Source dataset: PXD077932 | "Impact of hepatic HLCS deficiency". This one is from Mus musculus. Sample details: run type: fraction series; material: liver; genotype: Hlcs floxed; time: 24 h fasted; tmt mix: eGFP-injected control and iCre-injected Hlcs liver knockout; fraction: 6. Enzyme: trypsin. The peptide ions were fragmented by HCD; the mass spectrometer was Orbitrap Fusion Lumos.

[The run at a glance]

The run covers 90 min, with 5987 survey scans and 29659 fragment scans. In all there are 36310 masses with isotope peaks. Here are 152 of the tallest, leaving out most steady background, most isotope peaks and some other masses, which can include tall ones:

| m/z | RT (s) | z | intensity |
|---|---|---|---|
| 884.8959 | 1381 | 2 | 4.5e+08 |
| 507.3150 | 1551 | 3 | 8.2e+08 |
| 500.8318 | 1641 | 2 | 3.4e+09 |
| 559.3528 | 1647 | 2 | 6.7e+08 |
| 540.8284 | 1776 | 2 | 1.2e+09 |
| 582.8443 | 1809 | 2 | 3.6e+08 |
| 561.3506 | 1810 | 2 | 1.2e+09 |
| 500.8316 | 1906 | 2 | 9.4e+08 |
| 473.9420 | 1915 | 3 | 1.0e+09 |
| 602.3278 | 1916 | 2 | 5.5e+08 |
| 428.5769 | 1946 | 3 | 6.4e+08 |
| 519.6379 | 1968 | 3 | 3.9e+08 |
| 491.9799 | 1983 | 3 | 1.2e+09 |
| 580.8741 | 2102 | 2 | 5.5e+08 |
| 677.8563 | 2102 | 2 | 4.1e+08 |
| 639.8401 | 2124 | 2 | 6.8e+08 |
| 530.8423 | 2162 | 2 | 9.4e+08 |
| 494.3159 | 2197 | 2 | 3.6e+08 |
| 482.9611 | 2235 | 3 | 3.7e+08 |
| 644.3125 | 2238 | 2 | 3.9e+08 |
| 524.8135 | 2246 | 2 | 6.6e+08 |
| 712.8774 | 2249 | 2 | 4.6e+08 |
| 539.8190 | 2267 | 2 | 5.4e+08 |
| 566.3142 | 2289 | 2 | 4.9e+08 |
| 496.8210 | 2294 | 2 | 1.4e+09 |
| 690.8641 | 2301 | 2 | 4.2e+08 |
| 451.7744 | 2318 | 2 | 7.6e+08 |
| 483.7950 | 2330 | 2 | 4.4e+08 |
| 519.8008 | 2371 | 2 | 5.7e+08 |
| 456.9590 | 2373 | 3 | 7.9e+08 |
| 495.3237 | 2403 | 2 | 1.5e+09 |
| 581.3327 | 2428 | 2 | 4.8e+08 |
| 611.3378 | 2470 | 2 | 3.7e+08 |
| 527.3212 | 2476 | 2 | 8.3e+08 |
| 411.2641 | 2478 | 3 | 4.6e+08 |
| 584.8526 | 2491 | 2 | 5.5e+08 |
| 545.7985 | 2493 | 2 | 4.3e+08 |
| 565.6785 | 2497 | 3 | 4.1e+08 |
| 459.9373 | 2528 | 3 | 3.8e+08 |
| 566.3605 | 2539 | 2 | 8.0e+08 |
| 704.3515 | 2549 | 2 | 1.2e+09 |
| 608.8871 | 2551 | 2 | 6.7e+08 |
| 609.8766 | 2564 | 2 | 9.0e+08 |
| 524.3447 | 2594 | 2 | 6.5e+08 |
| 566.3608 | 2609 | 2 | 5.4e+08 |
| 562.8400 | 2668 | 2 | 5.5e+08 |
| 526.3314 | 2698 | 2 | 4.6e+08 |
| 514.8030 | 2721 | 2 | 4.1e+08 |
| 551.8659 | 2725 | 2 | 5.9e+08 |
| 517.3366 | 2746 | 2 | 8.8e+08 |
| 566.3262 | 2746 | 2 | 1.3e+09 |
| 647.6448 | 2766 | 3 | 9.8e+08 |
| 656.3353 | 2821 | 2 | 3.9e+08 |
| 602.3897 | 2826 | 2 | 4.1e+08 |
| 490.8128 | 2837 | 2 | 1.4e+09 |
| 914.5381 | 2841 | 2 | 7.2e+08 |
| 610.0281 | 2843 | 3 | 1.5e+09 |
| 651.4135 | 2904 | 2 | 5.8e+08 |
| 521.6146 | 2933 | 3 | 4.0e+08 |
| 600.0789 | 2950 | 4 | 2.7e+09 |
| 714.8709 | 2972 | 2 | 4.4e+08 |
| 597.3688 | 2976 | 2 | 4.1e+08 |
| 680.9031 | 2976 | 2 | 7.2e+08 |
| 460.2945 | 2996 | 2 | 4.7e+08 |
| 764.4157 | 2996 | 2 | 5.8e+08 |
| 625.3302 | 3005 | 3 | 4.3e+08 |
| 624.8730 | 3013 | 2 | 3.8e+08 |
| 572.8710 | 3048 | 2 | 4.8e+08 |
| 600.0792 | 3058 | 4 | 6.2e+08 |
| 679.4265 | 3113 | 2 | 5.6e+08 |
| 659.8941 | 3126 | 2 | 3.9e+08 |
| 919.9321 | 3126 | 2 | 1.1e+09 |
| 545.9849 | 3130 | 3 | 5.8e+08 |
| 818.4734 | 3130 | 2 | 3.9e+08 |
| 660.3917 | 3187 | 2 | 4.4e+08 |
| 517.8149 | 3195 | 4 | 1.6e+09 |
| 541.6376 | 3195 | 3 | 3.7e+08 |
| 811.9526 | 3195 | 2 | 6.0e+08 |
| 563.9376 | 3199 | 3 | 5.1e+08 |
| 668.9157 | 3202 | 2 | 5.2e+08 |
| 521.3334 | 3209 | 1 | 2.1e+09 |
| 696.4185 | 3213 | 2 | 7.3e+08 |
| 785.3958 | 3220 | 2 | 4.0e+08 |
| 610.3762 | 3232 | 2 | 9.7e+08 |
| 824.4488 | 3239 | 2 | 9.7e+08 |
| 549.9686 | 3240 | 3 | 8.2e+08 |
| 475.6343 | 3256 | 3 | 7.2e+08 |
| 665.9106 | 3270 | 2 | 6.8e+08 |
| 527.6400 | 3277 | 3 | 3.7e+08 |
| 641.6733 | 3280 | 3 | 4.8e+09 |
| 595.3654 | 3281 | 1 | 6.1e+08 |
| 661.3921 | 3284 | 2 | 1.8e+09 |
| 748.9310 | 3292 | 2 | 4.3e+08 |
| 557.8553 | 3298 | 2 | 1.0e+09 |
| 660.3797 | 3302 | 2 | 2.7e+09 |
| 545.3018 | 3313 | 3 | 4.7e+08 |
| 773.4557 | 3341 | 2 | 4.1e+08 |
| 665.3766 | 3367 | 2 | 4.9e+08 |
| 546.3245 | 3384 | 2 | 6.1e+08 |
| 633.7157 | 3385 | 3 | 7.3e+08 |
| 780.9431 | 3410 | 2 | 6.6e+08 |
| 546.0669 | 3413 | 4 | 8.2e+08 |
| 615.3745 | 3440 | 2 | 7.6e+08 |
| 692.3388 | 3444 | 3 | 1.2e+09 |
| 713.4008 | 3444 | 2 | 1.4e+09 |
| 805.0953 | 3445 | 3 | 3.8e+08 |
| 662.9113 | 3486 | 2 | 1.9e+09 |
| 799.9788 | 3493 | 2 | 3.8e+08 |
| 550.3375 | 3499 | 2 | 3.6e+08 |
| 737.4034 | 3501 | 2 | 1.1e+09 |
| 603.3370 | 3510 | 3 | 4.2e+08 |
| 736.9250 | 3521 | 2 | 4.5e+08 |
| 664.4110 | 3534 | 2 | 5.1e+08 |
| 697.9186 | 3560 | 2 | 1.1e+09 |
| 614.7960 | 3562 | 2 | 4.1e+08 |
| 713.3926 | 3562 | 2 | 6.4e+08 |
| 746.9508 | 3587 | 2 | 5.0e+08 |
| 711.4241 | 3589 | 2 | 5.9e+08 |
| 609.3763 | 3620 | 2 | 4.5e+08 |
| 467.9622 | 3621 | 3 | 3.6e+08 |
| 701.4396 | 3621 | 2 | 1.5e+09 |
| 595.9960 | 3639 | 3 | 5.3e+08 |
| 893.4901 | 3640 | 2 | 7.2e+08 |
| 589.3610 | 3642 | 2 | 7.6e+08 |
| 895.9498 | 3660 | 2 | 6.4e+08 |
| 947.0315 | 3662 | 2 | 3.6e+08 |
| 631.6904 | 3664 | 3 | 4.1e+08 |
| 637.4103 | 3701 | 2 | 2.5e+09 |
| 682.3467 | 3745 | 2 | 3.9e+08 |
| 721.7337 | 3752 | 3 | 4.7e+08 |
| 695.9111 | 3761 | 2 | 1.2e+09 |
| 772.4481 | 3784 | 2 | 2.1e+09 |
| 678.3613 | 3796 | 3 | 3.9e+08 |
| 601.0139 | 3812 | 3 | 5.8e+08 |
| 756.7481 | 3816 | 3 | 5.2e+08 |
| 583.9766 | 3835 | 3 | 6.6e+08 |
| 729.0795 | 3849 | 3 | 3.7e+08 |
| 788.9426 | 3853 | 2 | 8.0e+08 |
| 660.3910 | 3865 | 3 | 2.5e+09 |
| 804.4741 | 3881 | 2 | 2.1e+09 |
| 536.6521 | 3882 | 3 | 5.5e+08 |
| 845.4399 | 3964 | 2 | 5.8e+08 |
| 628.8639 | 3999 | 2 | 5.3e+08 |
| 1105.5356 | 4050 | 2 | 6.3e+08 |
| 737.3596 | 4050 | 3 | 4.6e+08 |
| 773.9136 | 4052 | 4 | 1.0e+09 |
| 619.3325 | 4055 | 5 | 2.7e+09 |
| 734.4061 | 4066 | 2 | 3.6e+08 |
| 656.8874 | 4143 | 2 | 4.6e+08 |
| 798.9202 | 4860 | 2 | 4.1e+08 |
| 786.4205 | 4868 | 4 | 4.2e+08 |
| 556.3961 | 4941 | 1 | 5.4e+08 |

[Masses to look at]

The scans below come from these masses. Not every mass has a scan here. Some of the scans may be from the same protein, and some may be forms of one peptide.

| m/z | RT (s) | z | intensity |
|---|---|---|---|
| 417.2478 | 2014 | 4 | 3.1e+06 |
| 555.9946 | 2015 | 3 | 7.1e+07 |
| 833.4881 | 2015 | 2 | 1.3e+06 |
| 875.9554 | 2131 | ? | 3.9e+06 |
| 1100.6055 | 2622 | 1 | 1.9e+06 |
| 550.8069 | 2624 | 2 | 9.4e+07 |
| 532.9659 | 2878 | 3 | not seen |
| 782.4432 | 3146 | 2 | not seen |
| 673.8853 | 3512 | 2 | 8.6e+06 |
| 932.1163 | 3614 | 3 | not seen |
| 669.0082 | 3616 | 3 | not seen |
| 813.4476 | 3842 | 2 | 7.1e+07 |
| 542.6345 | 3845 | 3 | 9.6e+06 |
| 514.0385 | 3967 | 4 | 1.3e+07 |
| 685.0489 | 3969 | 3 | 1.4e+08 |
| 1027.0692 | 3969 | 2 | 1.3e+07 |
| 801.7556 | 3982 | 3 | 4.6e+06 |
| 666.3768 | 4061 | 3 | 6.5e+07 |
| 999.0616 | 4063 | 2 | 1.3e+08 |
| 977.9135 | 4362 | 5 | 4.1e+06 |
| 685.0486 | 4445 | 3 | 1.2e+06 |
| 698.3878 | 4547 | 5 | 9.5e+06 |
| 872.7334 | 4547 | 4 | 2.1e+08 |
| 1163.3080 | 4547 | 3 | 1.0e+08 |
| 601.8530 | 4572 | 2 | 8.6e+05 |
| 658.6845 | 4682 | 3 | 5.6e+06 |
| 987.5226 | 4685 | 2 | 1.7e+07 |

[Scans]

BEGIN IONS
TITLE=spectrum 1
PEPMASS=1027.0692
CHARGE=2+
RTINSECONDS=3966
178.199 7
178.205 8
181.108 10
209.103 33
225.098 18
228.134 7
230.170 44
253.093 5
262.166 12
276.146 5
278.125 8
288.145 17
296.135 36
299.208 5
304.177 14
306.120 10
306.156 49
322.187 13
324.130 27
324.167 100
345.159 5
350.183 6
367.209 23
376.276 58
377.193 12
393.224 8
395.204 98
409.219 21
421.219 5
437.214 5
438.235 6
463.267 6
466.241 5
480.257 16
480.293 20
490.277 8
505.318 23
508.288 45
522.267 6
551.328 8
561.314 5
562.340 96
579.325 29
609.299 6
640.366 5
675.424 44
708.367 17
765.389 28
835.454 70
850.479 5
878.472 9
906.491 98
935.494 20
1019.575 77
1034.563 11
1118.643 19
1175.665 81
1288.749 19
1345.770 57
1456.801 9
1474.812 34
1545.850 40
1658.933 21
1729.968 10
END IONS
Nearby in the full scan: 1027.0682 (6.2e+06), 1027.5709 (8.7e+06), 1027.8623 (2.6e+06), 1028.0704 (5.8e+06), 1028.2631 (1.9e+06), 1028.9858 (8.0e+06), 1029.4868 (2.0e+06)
Potential peptides:
  VSHALAEGLGVIAC[+57.0215]IGEK[+229.1629], very strong
Peak identities:
y1: 376.276
y2: 505.318
y3: 562.340
y4: 675.424
y5: 835.454
y6: 906.491
y7: 1019.575
y8: 1118.643
y9: 1175.665
y10: 1288.749
y11: 1345.770
y12: 1474.812
y13: 1545.850
y14: 1658.933
y15: 1729.968
b3: 324.167
b4: 395.204
b5: 508.288
b6: 579.325
b7: 708.367
b8: 765.389
b9: 878.472
b10: 935.494
b11: 1034.563
y12-H2O: 1456.801
b3-H2O: 306.156
b4-H2O: 377.193
b5-H2O: 490.277
b6-H2O: 561.314
a4: 367.209
a5: 480.293
a6: 551.328
a9: 850.479
internal-HA-CO: 181.108
internal-HA: 209.103
internal-SH: 225.098
internal-GLG: 228.134
internal-SHA-H2O: 278.125
internal-SHA: 296.135
internal-HAL: 322.187
internal-IAC[+57.0215]: 345.159
internal-HALA: 393.224
internal-SHAL: 409.219
whole tag: 230.170

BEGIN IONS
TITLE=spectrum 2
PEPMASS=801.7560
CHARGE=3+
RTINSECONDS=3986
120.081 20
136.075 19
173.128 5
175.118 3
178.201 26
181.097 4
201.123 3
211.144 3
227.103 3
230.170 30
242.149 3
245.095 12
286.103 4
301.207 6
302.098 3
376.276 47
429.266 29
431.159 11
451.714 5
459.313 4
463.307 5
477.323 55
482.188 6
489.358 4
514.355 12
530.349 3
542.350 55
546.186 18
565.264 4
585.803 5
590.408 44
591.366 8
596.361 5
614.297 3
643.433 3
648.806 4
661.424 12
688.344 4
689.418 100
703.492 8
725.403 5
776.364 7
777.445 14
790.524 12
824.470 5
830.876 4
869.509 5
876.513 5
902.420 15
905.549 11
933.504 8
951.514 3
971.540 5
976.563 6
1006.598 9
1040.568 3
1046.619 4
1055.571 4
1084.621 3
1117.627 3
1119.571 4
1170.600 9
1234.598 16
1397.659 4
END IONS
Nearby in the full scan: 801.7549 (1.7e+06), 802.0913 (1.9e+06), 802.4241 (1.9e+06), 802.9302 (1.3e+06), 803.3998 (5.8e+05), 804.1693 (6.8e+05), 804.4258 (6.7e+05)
Potential peptides:
  [+229.1629]-AQIFPM[+15.9949]ADDYTDSLITK[+229.1629], very strong
Peak identities:
y1: 376.276
y2: 477.323
y3: 590.408
y4: 703.492
y5: 790.524
y6: 905.549
y7: 1006.598
b1: 301.207
b2: 429.266
b3: 542.350
b4: 689.418
b6: 933.504
b8: 1119.571
b9: 1234.598
b10: 1397.659
y2-H2O: 459.313
b6-CH4SO: 869.509
b8-CH4SO: 1055.571
b9-CH4SO: 1170.600
a3: 514.355
a4: 661.424
internal-SL-CO: 173.128
internal-SL: 201.123
internal-QI: 242.149
internal-PM[+15.9949]: 245.095
internal-ADD: 302.098
internal-PM[+15.9949]AD: 431.159
internal-PM[+15.9949]ADD: 546.186
imm. F: 120.081
imm. Y: 136.075
whole tag: 230.170

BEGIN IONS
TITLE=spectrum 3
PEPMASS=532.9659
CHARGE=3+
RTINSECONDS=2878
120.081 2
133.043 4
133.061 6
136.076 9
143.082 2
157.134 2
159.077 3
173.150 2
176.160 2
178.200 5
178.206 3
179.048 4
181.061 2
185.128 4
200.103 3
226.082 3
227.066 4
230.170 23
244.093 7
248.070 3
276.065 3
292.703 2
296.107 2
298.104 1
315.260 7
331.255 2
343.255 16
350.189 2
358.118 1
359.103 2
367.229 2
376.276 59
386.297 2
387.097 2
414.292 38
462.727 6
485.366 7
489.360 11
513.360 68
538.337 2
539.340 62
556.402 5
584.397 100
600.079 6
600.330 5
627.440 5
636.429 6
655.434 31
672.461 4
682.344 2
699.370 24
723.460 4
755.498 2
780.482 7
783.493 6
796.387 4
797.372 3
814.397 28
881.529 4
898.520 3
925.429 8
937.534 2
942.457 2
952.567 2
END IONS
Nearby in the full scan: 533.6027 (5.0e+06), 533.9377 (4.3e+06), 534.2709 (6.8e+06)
Potential peptides:
  [+229.1629]-IAVAAQN[+0.9840]C[+57.0215]YK[+229.1629], very strong
Peak identities:
y1: 376.276
y2: 539.340
y3: 699.370
y3 2+: 350.189
y4: 814.397
y5: 942.457
b1: 343.255
b2: 414.292
b3: 513.360
b4: 584.397
b5: 655.434
b6: 783.493
b7: 898.520
y3-NH3: 682.344
y4-H2O: 796.387
y4-NH3: 797.372
y5-NH3: 925.429
a1: 315.260
a2: 386.297
a3: 485.366
a4: 556.402
a5: 627.440
a6: 755.498
internal-AA: 143.082
internal-AQ: 200.103
internal-QN[+0.9840]: 244.093
internal-N[+0.9840]C[+57.0215]-CO: 248.070
internal-N[+0.9840]C[+57.0215]: 276.065
imm. C(cam): 133.043
imm. Y: 136.076
whole tag: 230.170

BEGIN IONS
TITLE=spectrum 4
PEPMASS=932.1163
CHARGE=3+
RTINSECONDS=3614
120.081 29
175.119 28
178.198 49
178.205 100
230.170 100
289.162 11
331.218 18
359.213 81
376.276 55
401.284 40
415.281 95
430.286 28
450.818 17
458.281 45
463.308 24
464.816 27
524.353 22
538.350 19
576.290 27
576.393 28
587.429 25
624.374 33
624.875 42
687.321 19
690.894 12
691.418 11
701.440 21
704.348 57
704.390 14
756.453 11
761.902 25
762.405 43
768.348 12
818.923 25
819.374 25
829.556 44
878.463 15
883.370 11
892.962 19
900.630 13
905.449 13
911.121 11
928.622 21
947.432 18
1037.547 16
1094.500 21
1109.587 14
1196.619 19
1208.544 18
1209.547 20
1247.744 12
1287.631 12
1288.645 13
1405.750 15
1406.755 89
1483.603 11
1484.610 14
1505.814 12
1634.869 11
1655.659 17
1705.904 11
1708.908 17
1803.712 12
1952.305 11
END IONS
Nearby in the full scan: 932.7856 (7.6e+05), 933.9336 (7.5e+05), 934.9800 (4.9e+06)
Potential peptides:
  [+229.1629]-K[+229.1629]LEVFGDC[+57.0215]DNFQDQGFM[+15.9949]NR, very strong
Peak identities:
y1: 175.119
y2: 289.162
y6: 768.348
y7: 883.370
b1: 587.429
b3: 829.556
b3 2+: 415.281
b4: 928.622
b4 2+: 464.816
b5 2+: 538.350
b7: 1247.744
b7 2+: 624.374
b8 2+: 704.390
b9 2+: 761.902
b10 2+: 818.923
y5-CH4SO: 576.290
y6-CH4SO: 704.348
y7-CH4SO: 819.374
y8-CH4SO: 947.432
y9-CH4SO: 1094.500
y10-CH4SO: 1208.544
y12-CH4SO: 1483.603
y14-CH4SO: 1655.659
a4: 900.630
imm. F: 120.081
whole tag: 230.170
b7 2+ 13C: 624.875
b9 2+ 13C: 762.405
y10-CH4SO 13C: 1209.547
y12-CH4SO 13C: 1484.610

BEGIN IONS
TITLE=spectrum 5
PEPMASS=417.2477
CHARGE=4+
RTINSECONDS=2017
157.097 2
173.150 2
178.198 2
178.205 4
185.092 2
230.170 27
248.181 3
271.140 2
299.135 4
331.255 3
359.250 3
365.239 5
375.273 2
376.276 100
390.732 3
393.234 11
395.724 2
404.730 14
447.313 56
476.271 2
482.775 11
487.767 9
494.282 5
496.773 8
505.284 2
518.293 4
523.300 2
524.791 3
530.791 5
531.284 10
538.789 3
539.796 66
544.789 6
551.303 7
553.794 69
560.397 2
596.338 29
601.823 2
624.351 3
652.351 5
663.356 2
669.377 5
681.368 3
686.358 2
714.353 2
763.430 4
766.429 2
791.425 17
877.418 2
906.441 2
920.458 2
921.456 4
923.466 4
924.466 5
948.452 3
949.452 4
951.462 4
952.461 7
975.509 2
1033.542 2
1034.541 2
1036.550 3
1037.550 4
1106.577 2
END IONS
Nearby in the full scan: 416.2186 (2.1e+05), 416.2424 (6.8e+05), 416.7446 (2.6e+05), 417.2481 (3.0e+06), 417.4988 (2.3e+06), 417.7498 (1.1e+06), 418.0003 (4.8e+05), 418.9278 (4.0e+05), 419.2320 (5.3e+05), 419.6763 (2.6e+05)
Potential peptides:
  [+229.1629]-YTGTRPSNLAK[+229.1629], very strong
Peak identities:
y1: 376.276
y2: 447.313
y3: 560.397
b1: 393.234
b2: 494.282
b3: 551.303
b4: 652.351
b5 2+: 404.730
b7 2+: 496.773
b8: 1106.577
b8 2+: 553.794
y1-NH3: 359.250
b2-H2O: 476.271
b5-NH3: 791.425
b5-H2O 2+: 395.724
b7-NH3: 975.509
b7-H2O 2+: 487.767
b8-H2O 2+: 544.789
b9-NH3 2+: 601.823
a1: 365.239
internal-PS-CO: 157.097
internal-PS: 185.092
internal-PSN: 299.135
whole tag: 230.170

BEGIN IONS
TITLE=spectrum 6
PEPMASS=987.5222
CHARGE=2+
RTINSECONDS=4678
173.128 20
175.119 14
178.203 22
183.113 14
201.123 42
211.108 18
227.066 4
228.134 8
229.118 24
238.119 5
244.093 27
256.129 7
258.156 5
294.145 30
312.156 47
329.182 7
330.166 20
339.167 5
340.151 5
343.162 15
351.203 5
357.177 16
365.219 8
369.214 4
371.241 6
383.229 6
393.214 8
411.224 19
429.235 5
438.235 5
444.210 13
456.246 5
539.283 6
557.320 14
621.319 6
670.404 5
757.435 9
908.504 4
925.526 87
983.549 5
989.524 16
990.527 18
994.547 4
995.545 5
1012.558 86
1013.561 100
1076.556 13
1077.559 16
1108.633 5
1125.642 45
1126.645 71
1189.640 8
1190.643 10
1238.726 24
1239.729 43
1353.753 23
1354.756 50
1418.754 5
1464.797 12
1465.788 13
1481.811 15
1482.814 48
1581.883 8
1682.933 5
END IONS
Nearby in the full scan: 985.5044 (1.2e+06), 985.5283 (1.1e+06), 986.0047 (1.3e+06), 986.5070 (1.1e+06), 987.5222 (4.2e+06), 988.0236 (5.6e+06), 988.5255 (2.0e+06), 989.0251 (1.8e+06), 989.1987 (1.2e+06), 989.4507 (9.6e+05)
Potential peptides:
  EVTVQDLLSPASIWLM[+15.9949]R, strong
  EVTVQDLLSP[+15.9949]ASIWLMR, very weak
Localization is not certain.
Peak identities under the best match:
y1: 175.119
y4: 621.319
y8: 989.524
y9: 1076.556
y10: 1189.640
b2: 229.118
b3: 330.166
b4: 429.235
y2-CH4SO: 258.156
y3-CH4SO: 371.241
y4-CH4SO: 557.320
y5-CH4SO: 670.404
y6-CH4SO: 757.435
y8-CH4SO: 925.526
y9-CH4SO: 1012.558
y10-CH4SO: 1125.642
y11-CH4SO: 1238.726
y12-CH4SO: 1353.753
y13-CH4SO: 1481.811
b2-H2O: 211.108
b3-H2O: 312.156
b4-H2O: 411.224
b5-H2O: 539.283
a2: 201.123
internal-SPA-H2O: 238.119
internal-SPA: 256.129
internal-TVQ: 329.182
internal-VQD: 343.162
internal-QDL: 357.177
internal-LSPA: 369.214
internal-TVQD: 444.210
internal-VQDL: 456.246
y8 13C: 990.527
y9-CH4SO 13C: 1013.561
y9 13C: 1077.559
y10 13C: 1190.643

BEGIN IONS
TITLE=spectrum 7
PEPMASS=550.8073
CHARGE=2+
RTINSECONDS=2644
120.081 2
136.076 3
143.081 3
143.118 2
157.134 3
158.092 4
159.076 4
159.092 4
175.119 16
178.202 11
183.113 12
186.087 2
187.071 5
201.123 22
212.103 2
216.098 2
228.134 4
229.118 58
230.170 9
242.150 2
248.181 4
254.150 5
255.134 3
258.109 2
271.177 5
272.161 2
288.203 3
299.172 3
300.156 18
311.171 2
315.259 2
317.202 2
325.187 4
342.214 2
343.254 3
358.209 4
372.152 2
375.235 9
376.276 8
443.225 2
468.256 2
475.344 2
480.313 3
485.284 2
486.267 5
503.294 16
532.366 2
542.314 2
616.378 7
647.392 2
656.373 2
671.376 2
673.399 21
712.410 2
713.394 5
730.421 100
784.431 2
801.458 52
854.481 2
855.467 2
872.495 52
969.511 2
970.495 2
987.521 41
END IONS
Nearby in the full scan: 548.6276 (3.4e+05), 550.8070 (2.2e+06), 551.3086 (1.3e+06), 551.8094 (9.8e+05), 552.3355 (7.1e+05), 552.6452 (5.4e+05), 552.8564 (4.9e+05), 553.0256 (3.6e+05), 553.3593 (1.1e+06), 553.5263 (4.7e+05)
Potential peptides:
  LDAAGGLQSLR, very strong
Peak identities:
y1: 175.119
y2: 288.203
y3: 375.235
y4: 503.294
y5: 616.378
y6: 673.399
y7: 730.421
y8: 801.458
y9: 872.495
y10: 987.521
b2: 229.118
b3: 300.156
y1-NH3: 158.092
y2-NH3: 271.177
y3-NH3: 358.209
y4-H2O: 485.284
y4-NH3: 486.267
y6-NH3: 656.373
y7-H2O: 712.410
y7-NH3: 713.394
y8-NH3: 784.431
y9-H2O: 854.481
y9-NH3: 855.467
y10-H2O: 969.511
y10-NH3: 970.495
a2: 201.123
a3: 272.161
internal-AA: 143.081
internal-DA-CO: 159.076
internal-AGG: 186.087
internal-DA: 187.071
internal-QS: 216.098
internal-GGL: 228.134
internal-LQ: 242.150
internal-DAA: 258.109
internal-GLQ: 299.172

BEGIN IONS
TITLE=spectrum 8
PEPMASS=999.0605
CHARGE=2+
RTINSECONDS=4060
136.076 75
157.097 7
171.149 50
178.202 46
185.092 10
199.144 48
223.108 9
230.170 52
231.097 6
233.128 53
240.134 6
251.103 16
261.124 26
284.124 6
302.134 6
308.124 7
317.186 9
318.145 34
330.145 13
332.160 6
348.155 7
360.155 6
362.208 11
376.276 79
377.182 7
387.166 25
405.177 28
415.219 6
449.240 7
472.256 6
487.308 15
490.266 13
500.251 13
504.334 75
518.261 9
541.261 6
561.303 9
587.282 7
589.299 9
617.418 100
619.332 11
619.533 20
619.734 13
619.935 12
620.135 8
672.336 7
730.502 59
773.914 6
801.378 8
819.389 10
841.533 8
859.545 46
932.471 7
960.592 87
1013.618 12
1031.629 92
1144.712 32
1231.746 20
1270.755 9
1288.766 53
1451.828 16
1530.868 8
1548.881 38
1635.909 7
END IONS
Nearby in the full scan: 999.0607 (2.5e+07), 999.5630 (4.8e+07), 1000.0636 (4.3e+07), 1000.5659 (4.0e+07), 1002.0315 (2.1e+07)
Potential peptides:
  VVYSPYGSLATEILQK[+229.1629], very strong
Peak identities:
y1: 376.276
y2: 504.334
y3: 617.418
y4: 730.502
y5: 859.545
y6: 960.592
y7: 1031.629
y8: 1144.712
y9: 1231.746
y10: 1288.766
y11: 1451.828
y12: 1548.881
y13: 1635.909
b2: 199.144
b3: 362.208
b4: 449.240
y2-NH3: 487.308
y5-H2O: 841.533
y7-H2O: 1013.618
y10-H2O: 1270.755
y12-H2O: 1530.868
a2: 171.149
internal-SP-CO: 157.097
internal-SP: 185.092
internal-YS-CO: 223.108
internal-TE: 231.097
internal-PY-CO: 233.128
internal-YS: 251.103
internal-PY: 261.124
internal-ATE-H2O: 284.124
internal-ATE: 302.134
internal-YGS: 308.124
internal-PYG: 318.145
internal-YSP-H2O: 330.145
internal-YSP: 348.155
internal-SPYG: 405.177
internal-LATE: 415.219
internal-PYGSL: 518.261
internal-PYGSLA: 589.299
imm. Y: 136.076
whole tag: 230.170

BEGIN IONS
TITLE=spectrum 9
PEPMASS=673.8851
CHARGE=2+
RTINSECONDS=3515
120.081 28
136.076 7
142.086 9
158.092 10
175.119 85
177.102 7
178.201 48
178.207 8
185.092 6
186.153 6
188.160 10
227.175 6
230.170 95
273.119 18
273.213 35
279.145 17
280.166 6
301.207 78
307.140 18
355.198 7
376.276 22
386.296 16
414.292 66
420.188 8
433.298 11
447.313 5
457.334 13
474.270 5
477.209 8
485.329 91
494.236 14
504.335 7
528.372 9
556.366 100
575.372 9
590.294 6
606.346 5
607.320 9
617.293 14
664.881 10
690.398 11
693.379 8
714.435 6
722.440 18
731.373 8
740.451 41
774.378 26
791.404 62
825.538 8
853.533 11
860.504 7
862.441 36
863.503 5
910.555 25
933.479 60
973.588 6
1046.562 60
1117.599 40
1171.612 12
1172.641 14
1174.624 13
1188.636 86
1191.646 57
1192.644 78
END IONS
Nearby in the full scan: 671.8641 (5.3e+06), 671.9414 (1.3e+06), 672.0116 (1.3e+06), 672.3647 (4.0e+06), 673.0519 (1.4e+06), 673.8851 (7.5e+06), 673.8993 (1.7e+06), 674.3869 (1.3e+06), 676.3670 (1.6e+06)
Potential peptides:
  [+229.1629]-ALAAPSLGFDR, very strong
Peak identities:
y1: 175.119
y4: 494.236
y5: 607.320
y7: 791.404
y8: 862.441
y9: 933.479
y10: 1046.562
b1: 301.207
b2: 414.292
b3: 485.329
b4: 556.366
b6: 740.451
b7: 853.533
b8: 910.555
b10: 1172.641
y1-NH3: 158.092
y2-NH3: 273.119
y3-NH3: 420.188
y4-NH3: 477.209
y5-NH3: 590.294
y7-NH3: 774.378
b6-H2O: 722.440
a1: 273.213
a2: 386.296
a3: 457.334
a4: 528.372
a7: 825.538
prec-H2O 2+: 664.881
internal-PS: 185.092
internal-PSLG: 355.198
internal-PSLGFD: 617.293
imm. F: 120.081
whole tag: 230.170

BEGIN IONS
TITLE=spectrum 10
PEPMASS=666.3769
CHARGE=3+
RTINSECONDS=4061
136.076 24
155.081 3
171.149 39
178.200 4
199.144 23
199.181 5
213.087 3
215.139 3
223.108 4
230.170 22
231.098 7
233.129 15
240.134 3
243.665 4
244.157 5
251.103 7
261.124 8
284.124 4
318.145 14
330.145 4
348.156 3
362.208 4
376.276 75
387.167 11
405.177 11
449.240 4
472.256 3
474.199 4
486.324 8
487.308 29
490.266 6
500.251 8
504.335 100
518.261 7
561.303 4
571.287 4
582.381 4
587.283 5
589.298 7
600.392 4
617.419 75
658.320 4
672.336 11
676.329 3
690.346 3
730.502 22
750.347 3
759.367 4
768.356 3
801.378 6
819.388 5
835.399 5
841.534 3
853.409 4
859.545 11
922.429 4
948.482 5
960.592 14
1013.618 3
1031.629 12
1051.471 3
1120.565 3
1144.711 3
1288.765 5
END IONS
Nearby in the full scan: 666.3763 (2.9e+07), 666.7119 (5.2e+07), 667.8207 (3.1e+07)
Same neutral mass as scan 8, at another charge and at about the same time. Shared peaks include that scan's y2, y3, y4, y5, y6, y7, y8 and y10.
Potential peptides:
  VVYSPYGSLATEILQK[+229.1629], very strong
Peak identities:
y1: 376.276
y2: 504.335
y3: 617.419
y4: 730.502
y5: 859.545
y6: 960.592
y7: 1031.629
y8: 1144.711
y10: 1288.765
b2: 199.144
b3: 362.208
b4: 449.240
b8: 853.409
y2-H2O: 486.324
y2-NH3: 487.308
y2-NH3 2+: 244.157
y3-NH3: 600.392
y5-H2O: 841.534
y7-H2O: 1013.618
b8-H2O: 835.399
b9-H2O: 948.482
b11-H2O: 1120.565
a2: 171.149
internal-TE-H2O: 213.087
internal-YS-CO: 223.108
internal-TE: 231.098
internal-PY-CO: 233.129
internal-YS: 251.103
internal-PY: 261.124
internal-PYG: 318.145
internal-YSP-H2O: 330.145
internal-YSP: 348.156
internal-SPYG: 405.177
internal-PYGSL: 518.261
internal-PYGSLA: 589.298
imm. Y: 136.076
whole tag: 230.170

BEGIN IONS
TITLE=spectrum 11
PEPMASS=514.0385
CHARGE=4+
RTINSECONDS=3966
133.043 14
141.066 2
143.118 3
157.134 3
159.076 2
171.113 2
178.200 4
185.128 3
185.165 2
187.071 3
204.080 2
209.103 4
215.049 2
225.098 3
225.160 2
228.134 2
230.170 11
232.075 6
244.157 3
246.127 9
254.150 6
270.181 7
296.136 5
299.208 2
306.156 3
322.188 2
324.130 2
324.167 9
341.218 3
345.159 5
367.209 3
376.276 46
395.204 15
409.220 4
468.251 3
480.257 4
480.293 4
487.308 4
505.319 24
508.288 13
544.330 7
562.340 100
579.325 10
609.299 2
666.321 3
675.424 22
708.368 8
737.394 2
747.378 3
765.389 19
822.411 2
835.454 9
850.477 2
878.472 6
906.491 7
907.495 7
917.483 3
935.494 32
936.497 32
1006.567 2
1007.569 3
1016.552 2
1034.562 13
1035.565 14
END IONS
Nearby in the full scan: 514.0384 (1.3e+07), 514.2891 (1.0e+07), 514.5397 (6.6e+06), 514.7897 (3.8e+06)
Same neutral mass as scan 1, in a different charge state and at about the same time. Shared peaks include that scan's b10, b11, y1, y2, y3, y4, y5 and y6.
Potential peptides:
  VSHALAEGLGVIAC[+57.0215]IGEK[+229.1629], very strong
Peak identities:
y1: 376.276
y2: 505.319
y3: 562.340
y4: 675.424
y5: 835.454
y6: 906.491
b3: 324.167
b4: 395.204
b5: 508.288
b6: 579.325
b7: 708.368
b8: 765.389
b9: 878.472
b10: 935.494
b10 2+: 468.251
b11: 1034.562
y2-H2O: 487.308
y2-H2O 2+: 244.157
y3-H2O: 544.330
b3-H2O: 306.156
b8-H2O: 747.378
b10-H2O: 917.483
b11-H2O: 1016.552
b15-H2O 2+: 737.394
a4: 367.209
a5: 480.293
a9: 850.477
a10: 907.495
a11: 1006.567
internal-GL-CO: 143.118
internal-AL-CO: 157.134
internal-EG-CO: 159.076
internal-GL: 171.113
internal-AL: 185.128
internal-EG: 187.071
internal-AC[+57.0215]-CO: 204.080
internal-HA: 209.103
internal-SH: 225.098
internal-GLG: 228.134
internal-AC[+57.0215]: 232.075
internal-LGV: 270.181
internal-SHA: 296.136
internal-HAL: 322.188
internal-GVIA: 341.218
internal-IAC[+57.0215]: 345.159
internal-SHAL: 409.220
imm. C(cam): 133.043
whole tag: 230.170
b10 13C: 936.497
a11 13C: 1007.569
b11 13C: 1035.565

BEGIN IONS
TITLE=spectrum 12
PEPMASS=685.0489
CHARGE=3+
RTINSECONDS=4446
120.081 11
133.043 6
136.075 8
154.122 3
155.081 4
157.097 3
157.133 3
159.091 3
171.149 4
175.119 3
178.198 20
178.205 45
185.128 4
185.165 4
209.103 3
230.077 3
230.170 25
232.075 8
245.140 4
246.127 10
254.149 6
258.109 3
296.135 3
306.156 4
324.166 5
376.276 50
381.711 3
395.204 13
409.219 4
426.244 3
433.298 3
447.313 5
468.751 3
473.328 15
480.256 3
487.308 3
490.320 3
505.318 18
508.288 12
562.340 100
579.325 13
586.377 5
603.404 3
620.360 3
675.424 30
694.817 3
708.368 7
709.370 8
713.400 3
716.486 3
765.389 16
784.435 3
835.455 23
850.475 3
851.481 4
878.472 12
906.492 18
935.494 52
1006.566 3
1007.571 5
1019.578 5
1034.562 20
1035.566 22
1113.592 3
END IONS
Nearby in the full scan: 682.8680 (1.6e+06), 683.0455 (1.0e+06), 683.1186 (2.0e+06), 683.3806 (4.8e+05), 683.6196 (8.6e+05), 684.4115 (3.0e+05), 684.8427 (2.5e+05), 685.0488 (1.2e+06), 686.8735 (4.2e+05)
Same neutral mass as scan 11, at another charge, but 8 min later. The peaks in common include that scan's b10, b11, y1, y2, y3, y4, y5 and y6.
Potential peptides:
  VSHALAEGLGVIAC[+57.0215]IGEK[+229.1629], very strong
Peak identities:
y1: 376.276
y2: 505.318
y3: 562.340
y4: 675.424
y5: 835.455
y6: 906.492
y7: 1019.578
b3: 324.166
b4: 395.204
b5: 508.288
b6: 579.325
b7: 708.368
b8: 765.389
b9: 878.472
b10: 935.494
b11: 1034.562
y2-H2O: 487.308
b3-H2O: 306.156
a9: 850.475
a11: 1006.566
internal-GV: 157.097
internal-AL-CO: 157.133
internal-AL: 185.128
internal-HA: 209.103
internal-AC[+57.0215]: 232.075
internal-AEG: 258.109
internal-SHA: 296.135
internal-SHAL: 409.219
imm. C(cam): 133.043
whole tag: 230.170
b11 13C: 1035.566

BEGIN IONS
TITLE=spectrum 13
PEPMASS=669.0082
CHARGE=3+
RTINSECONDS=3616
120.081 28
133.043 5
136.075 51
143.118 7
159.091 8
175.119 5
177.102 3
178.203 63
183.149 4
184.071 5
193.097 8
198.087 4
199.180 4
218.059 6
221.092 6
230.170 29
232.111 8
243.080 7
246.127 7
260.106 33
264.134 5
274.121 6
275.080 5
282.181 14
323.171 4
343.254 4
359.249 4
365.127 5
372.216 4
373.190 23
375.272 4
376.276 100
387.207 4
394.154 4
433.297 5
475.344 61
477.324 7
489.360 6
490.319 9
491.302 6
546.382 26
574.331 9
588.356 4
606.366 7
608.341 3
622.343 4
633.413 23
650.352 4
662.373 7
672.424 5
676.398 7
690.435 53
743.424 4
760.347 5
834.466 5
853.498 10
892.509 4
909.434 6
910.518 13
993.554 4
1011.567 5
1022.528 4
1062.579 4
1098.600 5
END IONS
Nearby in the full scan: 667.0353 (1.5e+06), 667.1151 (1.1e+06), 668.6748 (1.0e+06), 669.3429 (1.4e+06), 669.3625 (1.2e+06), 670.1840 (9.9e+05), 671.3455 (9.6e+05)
Potential peptides: not identified

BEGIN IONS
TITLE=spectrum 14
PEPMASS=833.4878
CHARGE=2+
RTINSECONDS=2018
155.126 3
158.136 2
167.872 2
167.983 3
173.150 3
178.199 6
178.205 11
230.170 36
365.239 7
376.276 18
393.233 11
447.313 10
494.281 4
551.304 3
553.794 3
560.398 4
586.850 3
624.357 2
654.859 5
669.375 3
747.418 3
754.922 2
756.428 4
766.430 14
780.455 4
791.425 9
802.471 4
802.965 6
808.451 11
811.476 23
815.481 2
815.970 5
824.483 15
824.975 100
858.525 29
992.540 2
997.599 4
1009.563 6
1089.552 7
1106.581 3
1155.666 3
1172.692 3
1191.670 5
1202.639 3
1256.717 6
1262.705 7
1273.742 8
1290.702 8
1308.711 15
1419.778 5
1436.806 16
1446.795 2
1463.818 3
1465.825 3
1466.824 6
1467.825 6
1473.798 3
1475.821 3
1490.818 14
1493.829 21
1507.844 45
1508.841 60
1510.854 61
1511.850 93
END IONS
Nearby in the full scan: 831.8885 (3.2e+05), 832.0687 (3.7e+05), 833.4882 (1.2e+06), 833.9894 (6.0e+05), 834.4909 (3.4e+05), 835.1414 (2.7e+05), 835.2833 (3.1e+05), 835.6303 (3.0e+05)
Same neutral mass as scan 5, at another charge and at about the same time. Shared peaks include scan 5's b1, b2, b3, b8, b8 2+, y1, y2 and y3.
Potential peptides:
  [+229.1629]-YTGTRPSNLAK[+229.1629], very strong
Peak identities:
y1: 376.276
y2: 447.313
y3: 560.398
y6: 858.525
y9: 1172.692
y9 2+: 586.850
y10: 1273.742
b1: 393.233
b2: 494.281
b3: 551.304
b5: 808.451
b7: 992.540
b8: 1106.581
b8 2+: 553.794
b10: 1290.702
y7-NH3: 997.599
y9-NH3: 1155.666
y10-NH3: 1256.717
b5-NH3: 791.425
b8-NH3: 1089.552
b9-NH3: 1202.639
a1: 365.239
a5: 780.455
a10: 1262.705
prec-H2O 2+: 824.483
prec-NH3 2+: 824.975
whole tag: 230.170

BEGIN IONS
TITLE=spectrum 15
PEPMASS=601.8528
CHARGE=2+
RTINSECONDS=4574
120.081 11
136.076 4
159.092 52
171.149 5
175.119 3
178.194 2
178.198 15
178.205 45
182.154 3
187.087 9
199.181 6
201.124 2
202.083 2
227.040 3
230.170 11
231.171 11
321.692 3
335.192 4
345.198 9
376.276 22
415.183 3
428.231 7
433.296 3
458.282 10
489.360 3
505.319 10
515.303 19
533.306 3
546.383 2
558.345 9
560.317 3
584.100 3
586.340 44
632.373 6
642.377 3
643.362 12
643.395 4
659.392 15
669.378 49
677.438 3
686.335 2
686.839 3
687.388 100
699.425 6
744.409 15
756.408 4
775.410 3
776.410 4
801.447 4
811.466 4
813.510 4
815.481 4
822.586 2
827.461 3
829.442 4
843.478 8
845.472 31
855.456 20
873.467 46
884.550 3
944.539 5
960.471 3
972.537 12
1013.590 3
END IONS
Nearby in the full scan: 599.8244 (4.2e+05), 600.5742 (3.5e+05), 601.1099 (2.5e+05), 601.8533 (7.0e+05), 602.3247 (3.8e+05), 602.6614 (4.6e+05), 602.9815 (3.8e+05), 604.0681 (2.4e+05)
Potential peptides:
  [+229.1629]-DLGATWVVL, very strong
Peak identities:
y2: 231.171
b1: 345.198
b2: 458.282
b3: 515.303
b4: 586.340
b5: 687.388
b6: 873.467
b7: 972.537
b5-H2O: 669.378
b6-H2O: 855.456
a4: 558.345
a5: 659.392
a6: 845.472
a7: 944.539
imm. W: 159.092
whole tag: 230.170

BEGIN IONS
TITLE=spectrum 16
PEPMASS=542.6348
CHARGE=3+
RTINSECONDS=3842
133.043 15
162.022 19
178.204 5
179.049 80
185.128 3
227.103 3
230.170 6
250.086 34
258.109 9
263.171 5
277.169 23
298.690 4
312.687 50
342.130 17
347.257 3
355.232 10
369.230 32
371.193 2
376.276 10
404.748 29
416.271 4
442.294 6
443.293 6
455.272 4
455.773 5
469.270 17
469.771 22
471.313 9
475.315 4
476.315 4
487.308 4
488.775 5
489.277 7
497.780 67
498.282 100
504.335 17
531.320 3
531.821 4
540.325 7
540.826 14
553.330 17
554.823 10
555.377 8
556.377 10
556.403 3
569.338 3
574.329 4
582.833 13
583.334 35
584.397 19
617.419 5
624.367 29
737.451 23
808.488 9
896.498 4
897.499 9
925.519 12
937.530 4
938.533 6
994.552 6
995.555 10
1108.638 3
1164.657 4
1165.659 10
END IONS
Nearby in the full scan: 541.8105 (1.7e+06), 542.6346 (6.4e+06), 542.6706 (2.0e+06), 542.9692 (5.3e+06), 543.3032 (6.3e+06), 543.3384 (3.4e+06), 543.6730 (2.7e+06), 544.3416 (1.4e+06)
Potential peptides:
  [+229.1629]-VSHALAEGLGVIAC[+57.0215], very strong
Peak identities:
y1: 179.049
y2: 250.086
b2: 416.271
b3: 553.330
b3 2+: 277.169
b4: 624.367
b4 2+: 312.687
b5: 737.451
b5 2+: 369.230
b6: 808.488
b6 2+: 404.748
b7: 937.530
b7 2+: 469.270
b8: 994.552
b8 2+: 497.780
b10: 1164.657
b10 2+: 582.833
b8-H2O 2+: 488.775
internal-AL: 185.128
internal-AEG: 258.109
internal-LAEG: 371.193
imm. C(cam): 133.043
whole tag: 230.170

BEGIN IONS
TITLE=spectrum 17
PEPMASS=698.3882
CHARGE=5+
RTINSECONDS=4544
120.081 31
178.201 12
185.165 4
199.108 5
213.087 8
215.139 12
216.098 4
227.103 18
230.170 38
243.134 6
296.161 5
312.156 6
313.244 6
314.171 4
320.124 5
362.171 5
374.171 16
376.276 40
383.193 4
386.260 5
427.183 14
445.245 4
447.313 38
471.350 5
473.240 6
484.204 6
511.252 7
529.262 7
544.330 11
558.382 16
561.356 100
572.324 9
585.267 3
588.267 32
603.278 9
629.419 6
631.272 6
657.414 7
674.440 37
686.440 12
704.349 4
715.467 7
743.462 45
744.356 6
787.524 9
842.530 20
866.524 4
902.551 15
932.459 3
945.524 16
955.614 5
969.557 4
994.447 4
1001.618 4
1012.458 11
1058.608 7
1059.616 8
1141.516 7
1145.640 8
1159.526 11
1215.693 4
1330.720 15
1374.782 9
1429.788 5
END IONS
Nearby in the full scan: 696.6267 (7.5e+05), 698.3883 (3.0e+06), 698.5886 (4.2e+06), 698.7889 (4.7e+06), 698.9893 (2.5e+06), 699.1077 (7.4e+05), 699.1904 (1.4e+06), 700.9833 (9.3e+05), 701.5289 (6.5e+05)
Potential peptides:
  ELASQPDVDGFLVGGASLK[+229.1629]PEFVDIINAK[+229.1629], very strong
Peak identities:
y1: 376.276
y2: 447.313
y3: 561.356
y4: 674.440
y5: 787.524
y6: 902.551
y7: 1001.618
y10: 1374.782
y11 2+: 866.524
b2: 243.134
b3: 314.171
b5: 529.262
b10: 1012.458
b11: 1159.526
y3-NH3: 544.330
y4-NH3: 657.414
b3-H2O: 296.161
b4-H2O: 383.193
b5-H2O: 511.252
b10-H2O: 994.447
b11-H2O: 1141.516
a2: 215.139
internal-PE-CO: 199.108
internal-PD: 213.087
internal-SQ: 216.098
internal-PE: 227.103
internal-PDV: 312.156
internal-DGF: 320.124
internal-FVD: 362.171
internal-PEF: 374.171
internal-PDVD: 427.183
internal-LK[+229.1629]: 471.350
internal-PEFV: 473.240
internal-PDVDG: 484.204
internal-SLK[+229.1629]: 558.382
internal-PEFVD: 588.267
internal-ASLK[+229.1629]: 629.419
internal-PDVDGF: 631.272
imm. F: 120.081
whole tag: 230.170

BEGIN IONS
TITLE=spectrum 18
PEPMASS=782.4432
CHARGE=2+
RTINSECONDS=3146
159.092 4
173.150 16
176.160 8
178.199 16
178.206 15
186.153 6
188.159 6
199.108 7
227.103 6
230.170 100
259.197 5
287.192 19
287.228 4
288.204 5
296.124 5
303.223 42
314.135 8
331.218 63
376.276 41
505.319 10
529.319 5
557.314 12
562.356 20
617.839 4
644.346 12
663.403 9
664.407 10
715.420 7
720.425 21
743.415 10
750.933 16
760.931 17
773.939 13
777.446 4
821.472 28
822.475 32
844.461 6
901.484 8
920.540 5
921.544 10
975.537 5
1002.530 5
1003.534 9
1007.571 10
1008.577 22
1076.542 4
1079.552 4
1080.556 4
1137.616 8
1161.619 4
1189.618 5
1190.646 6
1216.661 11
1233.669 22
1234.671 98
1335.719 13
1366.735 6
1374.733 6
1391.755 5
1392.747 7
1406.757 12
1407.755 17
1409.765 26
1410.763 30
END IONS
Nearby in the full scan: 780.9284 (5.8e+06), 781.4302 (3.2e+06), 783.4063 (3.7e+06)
Potential peptides:
  [+229.1629]-TPESVTGTWK[+229.1629], very strong
Peak identities:
y1: 376.276
y2: 562.356
y3: 663.403
y4: 720.425
y5: 821.472
y6: 920.540
y7: 1007.571
y9: 1233.669
b1: 331.218
b3: 557.314
b4: 644.346
b5: 743.415
b6: 844.461
b7: 901.484
b8: 1002.530
a1: 303.223
a3: 529.319
a5: 715.420
internal-PES-H2O: 296.124
internal-PES: 314.135
imm. W: 159.092
whole tag: 230.170

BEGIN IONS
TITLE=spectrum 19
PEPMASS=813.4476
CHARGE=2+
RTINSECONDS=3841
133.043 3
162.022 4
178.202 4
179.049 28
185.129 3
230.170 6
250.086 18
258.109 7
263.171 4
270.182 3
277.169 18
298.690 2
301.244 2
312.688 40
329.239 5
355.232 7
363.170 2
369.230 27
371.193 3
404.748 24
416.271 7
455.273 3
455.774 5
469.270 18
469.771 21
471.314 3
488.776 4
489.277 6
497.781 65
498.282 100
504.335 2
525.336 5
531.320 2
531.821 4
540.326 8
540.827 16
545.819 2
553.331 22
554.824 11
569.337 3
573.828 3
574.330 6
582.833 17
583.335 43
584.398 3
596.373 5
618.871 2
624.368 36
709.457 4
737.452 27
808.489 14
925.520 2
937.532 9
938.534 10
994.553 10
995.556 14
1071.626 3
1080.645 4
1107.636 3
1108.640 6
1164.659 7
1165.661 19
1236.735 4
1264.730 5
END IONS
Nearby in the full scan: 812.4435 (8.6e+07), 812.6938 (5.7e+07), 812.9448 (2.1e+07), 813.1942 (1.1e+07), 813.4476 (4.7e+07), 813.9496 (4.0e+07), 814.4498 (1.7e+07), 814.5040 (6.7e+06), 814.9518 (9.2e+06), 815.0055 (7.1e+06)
Same neutral mass as scan 16, at another charge and at about the same time. The peaks in common include that scan's b7, b7 2+, b8, b8 2+, b10, b10 2+, y1 and y2.
Potential peptides:
  [+229.1629]-VSHALAEGLGVIAC[+57.0215], very strong
Peak identities:
y1: 179.049
y2: 250.086
y3: 363.170
b1: 329.239
b2: 416.271
b3: 553.331
b4: 624.368
b5: 737.452
b6: 808.489
b7: 937.532
b7 2+: 469.270
b8: 994.553
b8 2+: 497.781
b9: 1107.636
b10: 1164.659
b10 2+: 582.833
b8-H2O 2+: 488.776
b10-H2O 2+: 573.828
a1: 301.244
a3: 525.336
a4: 596.373
a5: 709.457
internal-AEG: 258.109
internal-LGV: 270.182
internal-LAEG: 371.193
imm. C(cam): 133.043
whole tag: 230.170

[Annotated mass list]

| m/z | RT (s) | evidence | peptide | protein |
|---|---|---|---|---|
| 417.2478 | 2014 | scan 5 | [+229.1629]-YTGTRPSNLAK[+229.1629] | Ugt1a1 (or a close relative) |
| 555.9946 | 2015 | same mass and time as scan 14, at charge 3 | [+229.1629]-YTGTRPSNLAK[+229.1629] | Ugt1a1 (or a close relative) |
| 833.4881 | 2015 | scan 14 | [+229.1629]-YTGTRPSNLAK[+229.1629] | Ugt1a1 (or a close relative) |
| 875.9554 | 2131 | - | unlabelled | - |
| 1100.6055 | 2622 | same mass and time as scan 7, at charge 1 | LDAAGGLQSLR | Aspdh |
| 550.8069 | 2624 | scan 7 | LDAAGGLQSLR | Aspdh |
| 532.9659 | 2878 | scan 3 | [+229.1629]-IAVAAQN[+0.9840]C[+57.0215]YK[+229.1629] | Tpi1 |
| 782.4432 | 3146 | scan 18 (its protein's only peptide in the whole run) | [+229.1629]-TPESVTGTWK[+229.1629] | Vsig4 (rests on one peptide) |
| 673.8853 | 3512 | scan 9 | [+229.1629]-ALAAPSLGFDR | Aspdh |
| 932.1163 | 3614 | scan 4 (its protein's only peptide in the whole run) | [+229.1629]-K[+229.1629]LEVFGDC[+57.0215]DNFQDQGFM[+15.9949]NR | Crygn (rests on one peptide) |
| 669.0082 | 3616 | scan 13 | unlabelled | - |
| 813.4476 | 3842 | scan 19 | [+229.1629]-VSHALAEGLGVIAC[+57.0215] | Tpi1 |
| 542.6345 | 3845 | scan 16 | [+229.1629]-VSHALAEGLGVIAC[+57.0215] | Tpi1 |
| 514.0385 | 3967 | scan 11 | VSHALAEGLGVIAC[+57.0215]IGEK[+229.1629] | Tpi1 |
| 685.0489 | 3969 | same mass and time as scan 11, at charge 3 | VSHALAEGLGVIAC[+57.0215]IGEK[+229.1629] | Tpi1 |
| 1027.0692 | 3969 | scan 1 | VSHALAEGLGVIAC[+57.0215]IGEK[+229.1629] | Tpi1 |
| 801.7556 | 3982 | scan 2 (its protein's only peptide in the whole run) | [+229.1629]-AQIFPM[+15.9949]ADDYTDSLITK[+229.1629] | Alas1 (rests on one peptide) |
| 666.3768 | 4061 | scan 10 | VVYSPYGSLATEILQK[+229.1629] | Ugt1a1 |
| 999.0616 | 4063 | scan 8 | VVYSPYGSLATEILQK[+229.1629] | Ugt1a1 |
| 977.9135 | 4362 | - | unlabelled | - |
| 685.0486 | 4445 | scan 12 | VSHALAEGLGVIAC[+57.0215]IGEK[+229.1629] | Tpi1 |
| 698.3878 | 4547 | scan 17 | ELASQPDVDGFLVGGASLK[+229.1629]PEFVDIINAK[+229.1629] | Tpi1 |
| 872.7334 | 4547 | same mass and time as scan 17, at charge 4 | ELASQPDVDGFLVGGASLK[+229.1629]PEFVDIINAK[+229.1629] | Tpi1 |
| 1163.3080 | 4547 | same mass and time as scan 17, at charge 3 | ELASQPDVDGFLVGGASLK[+229.1629]PEFVDIINAK[+229.1629] | Tpi1 |
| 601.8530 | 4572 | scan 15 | [+229.1629]-DLGATWVVL | Tpi1 |
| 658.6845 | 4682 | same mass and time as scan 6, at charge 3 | EVTVQDLLSPASIWLM[+15.9949]R (site uncertain) | Ugt1a1 |
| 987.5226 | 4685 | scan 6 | EVTVQDLLSPASIWLM[+15.9949]R (site uncertain) | Ugt1a1 |

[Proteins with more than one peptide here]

- Scans 1, 3, 11, 12, 15, 16, 17 and 19: 5 peptides of Triosephosphate isomerase (Tpi1, P17751). These scans cover residues 60-69, 86-94, 114-131 and 220-248 of its 249 residues.
- Scans 5, 6, 8, 10 and 14: 3 peptides of UDP-glucuronosyltransferase 1A1 (Ugt1a1, Q63886). These scans cover residues 227-259 and 339-349 of its 535 residues. 1 of the peptides could also come from a close relative.
- Scans 7 and 9: 2 peptides of Aspartate dehydrogenase domain-containing protein (Aspdh, Q9DCQ2). These scans cover residues 141-151 and 202-212 of its 287 residues.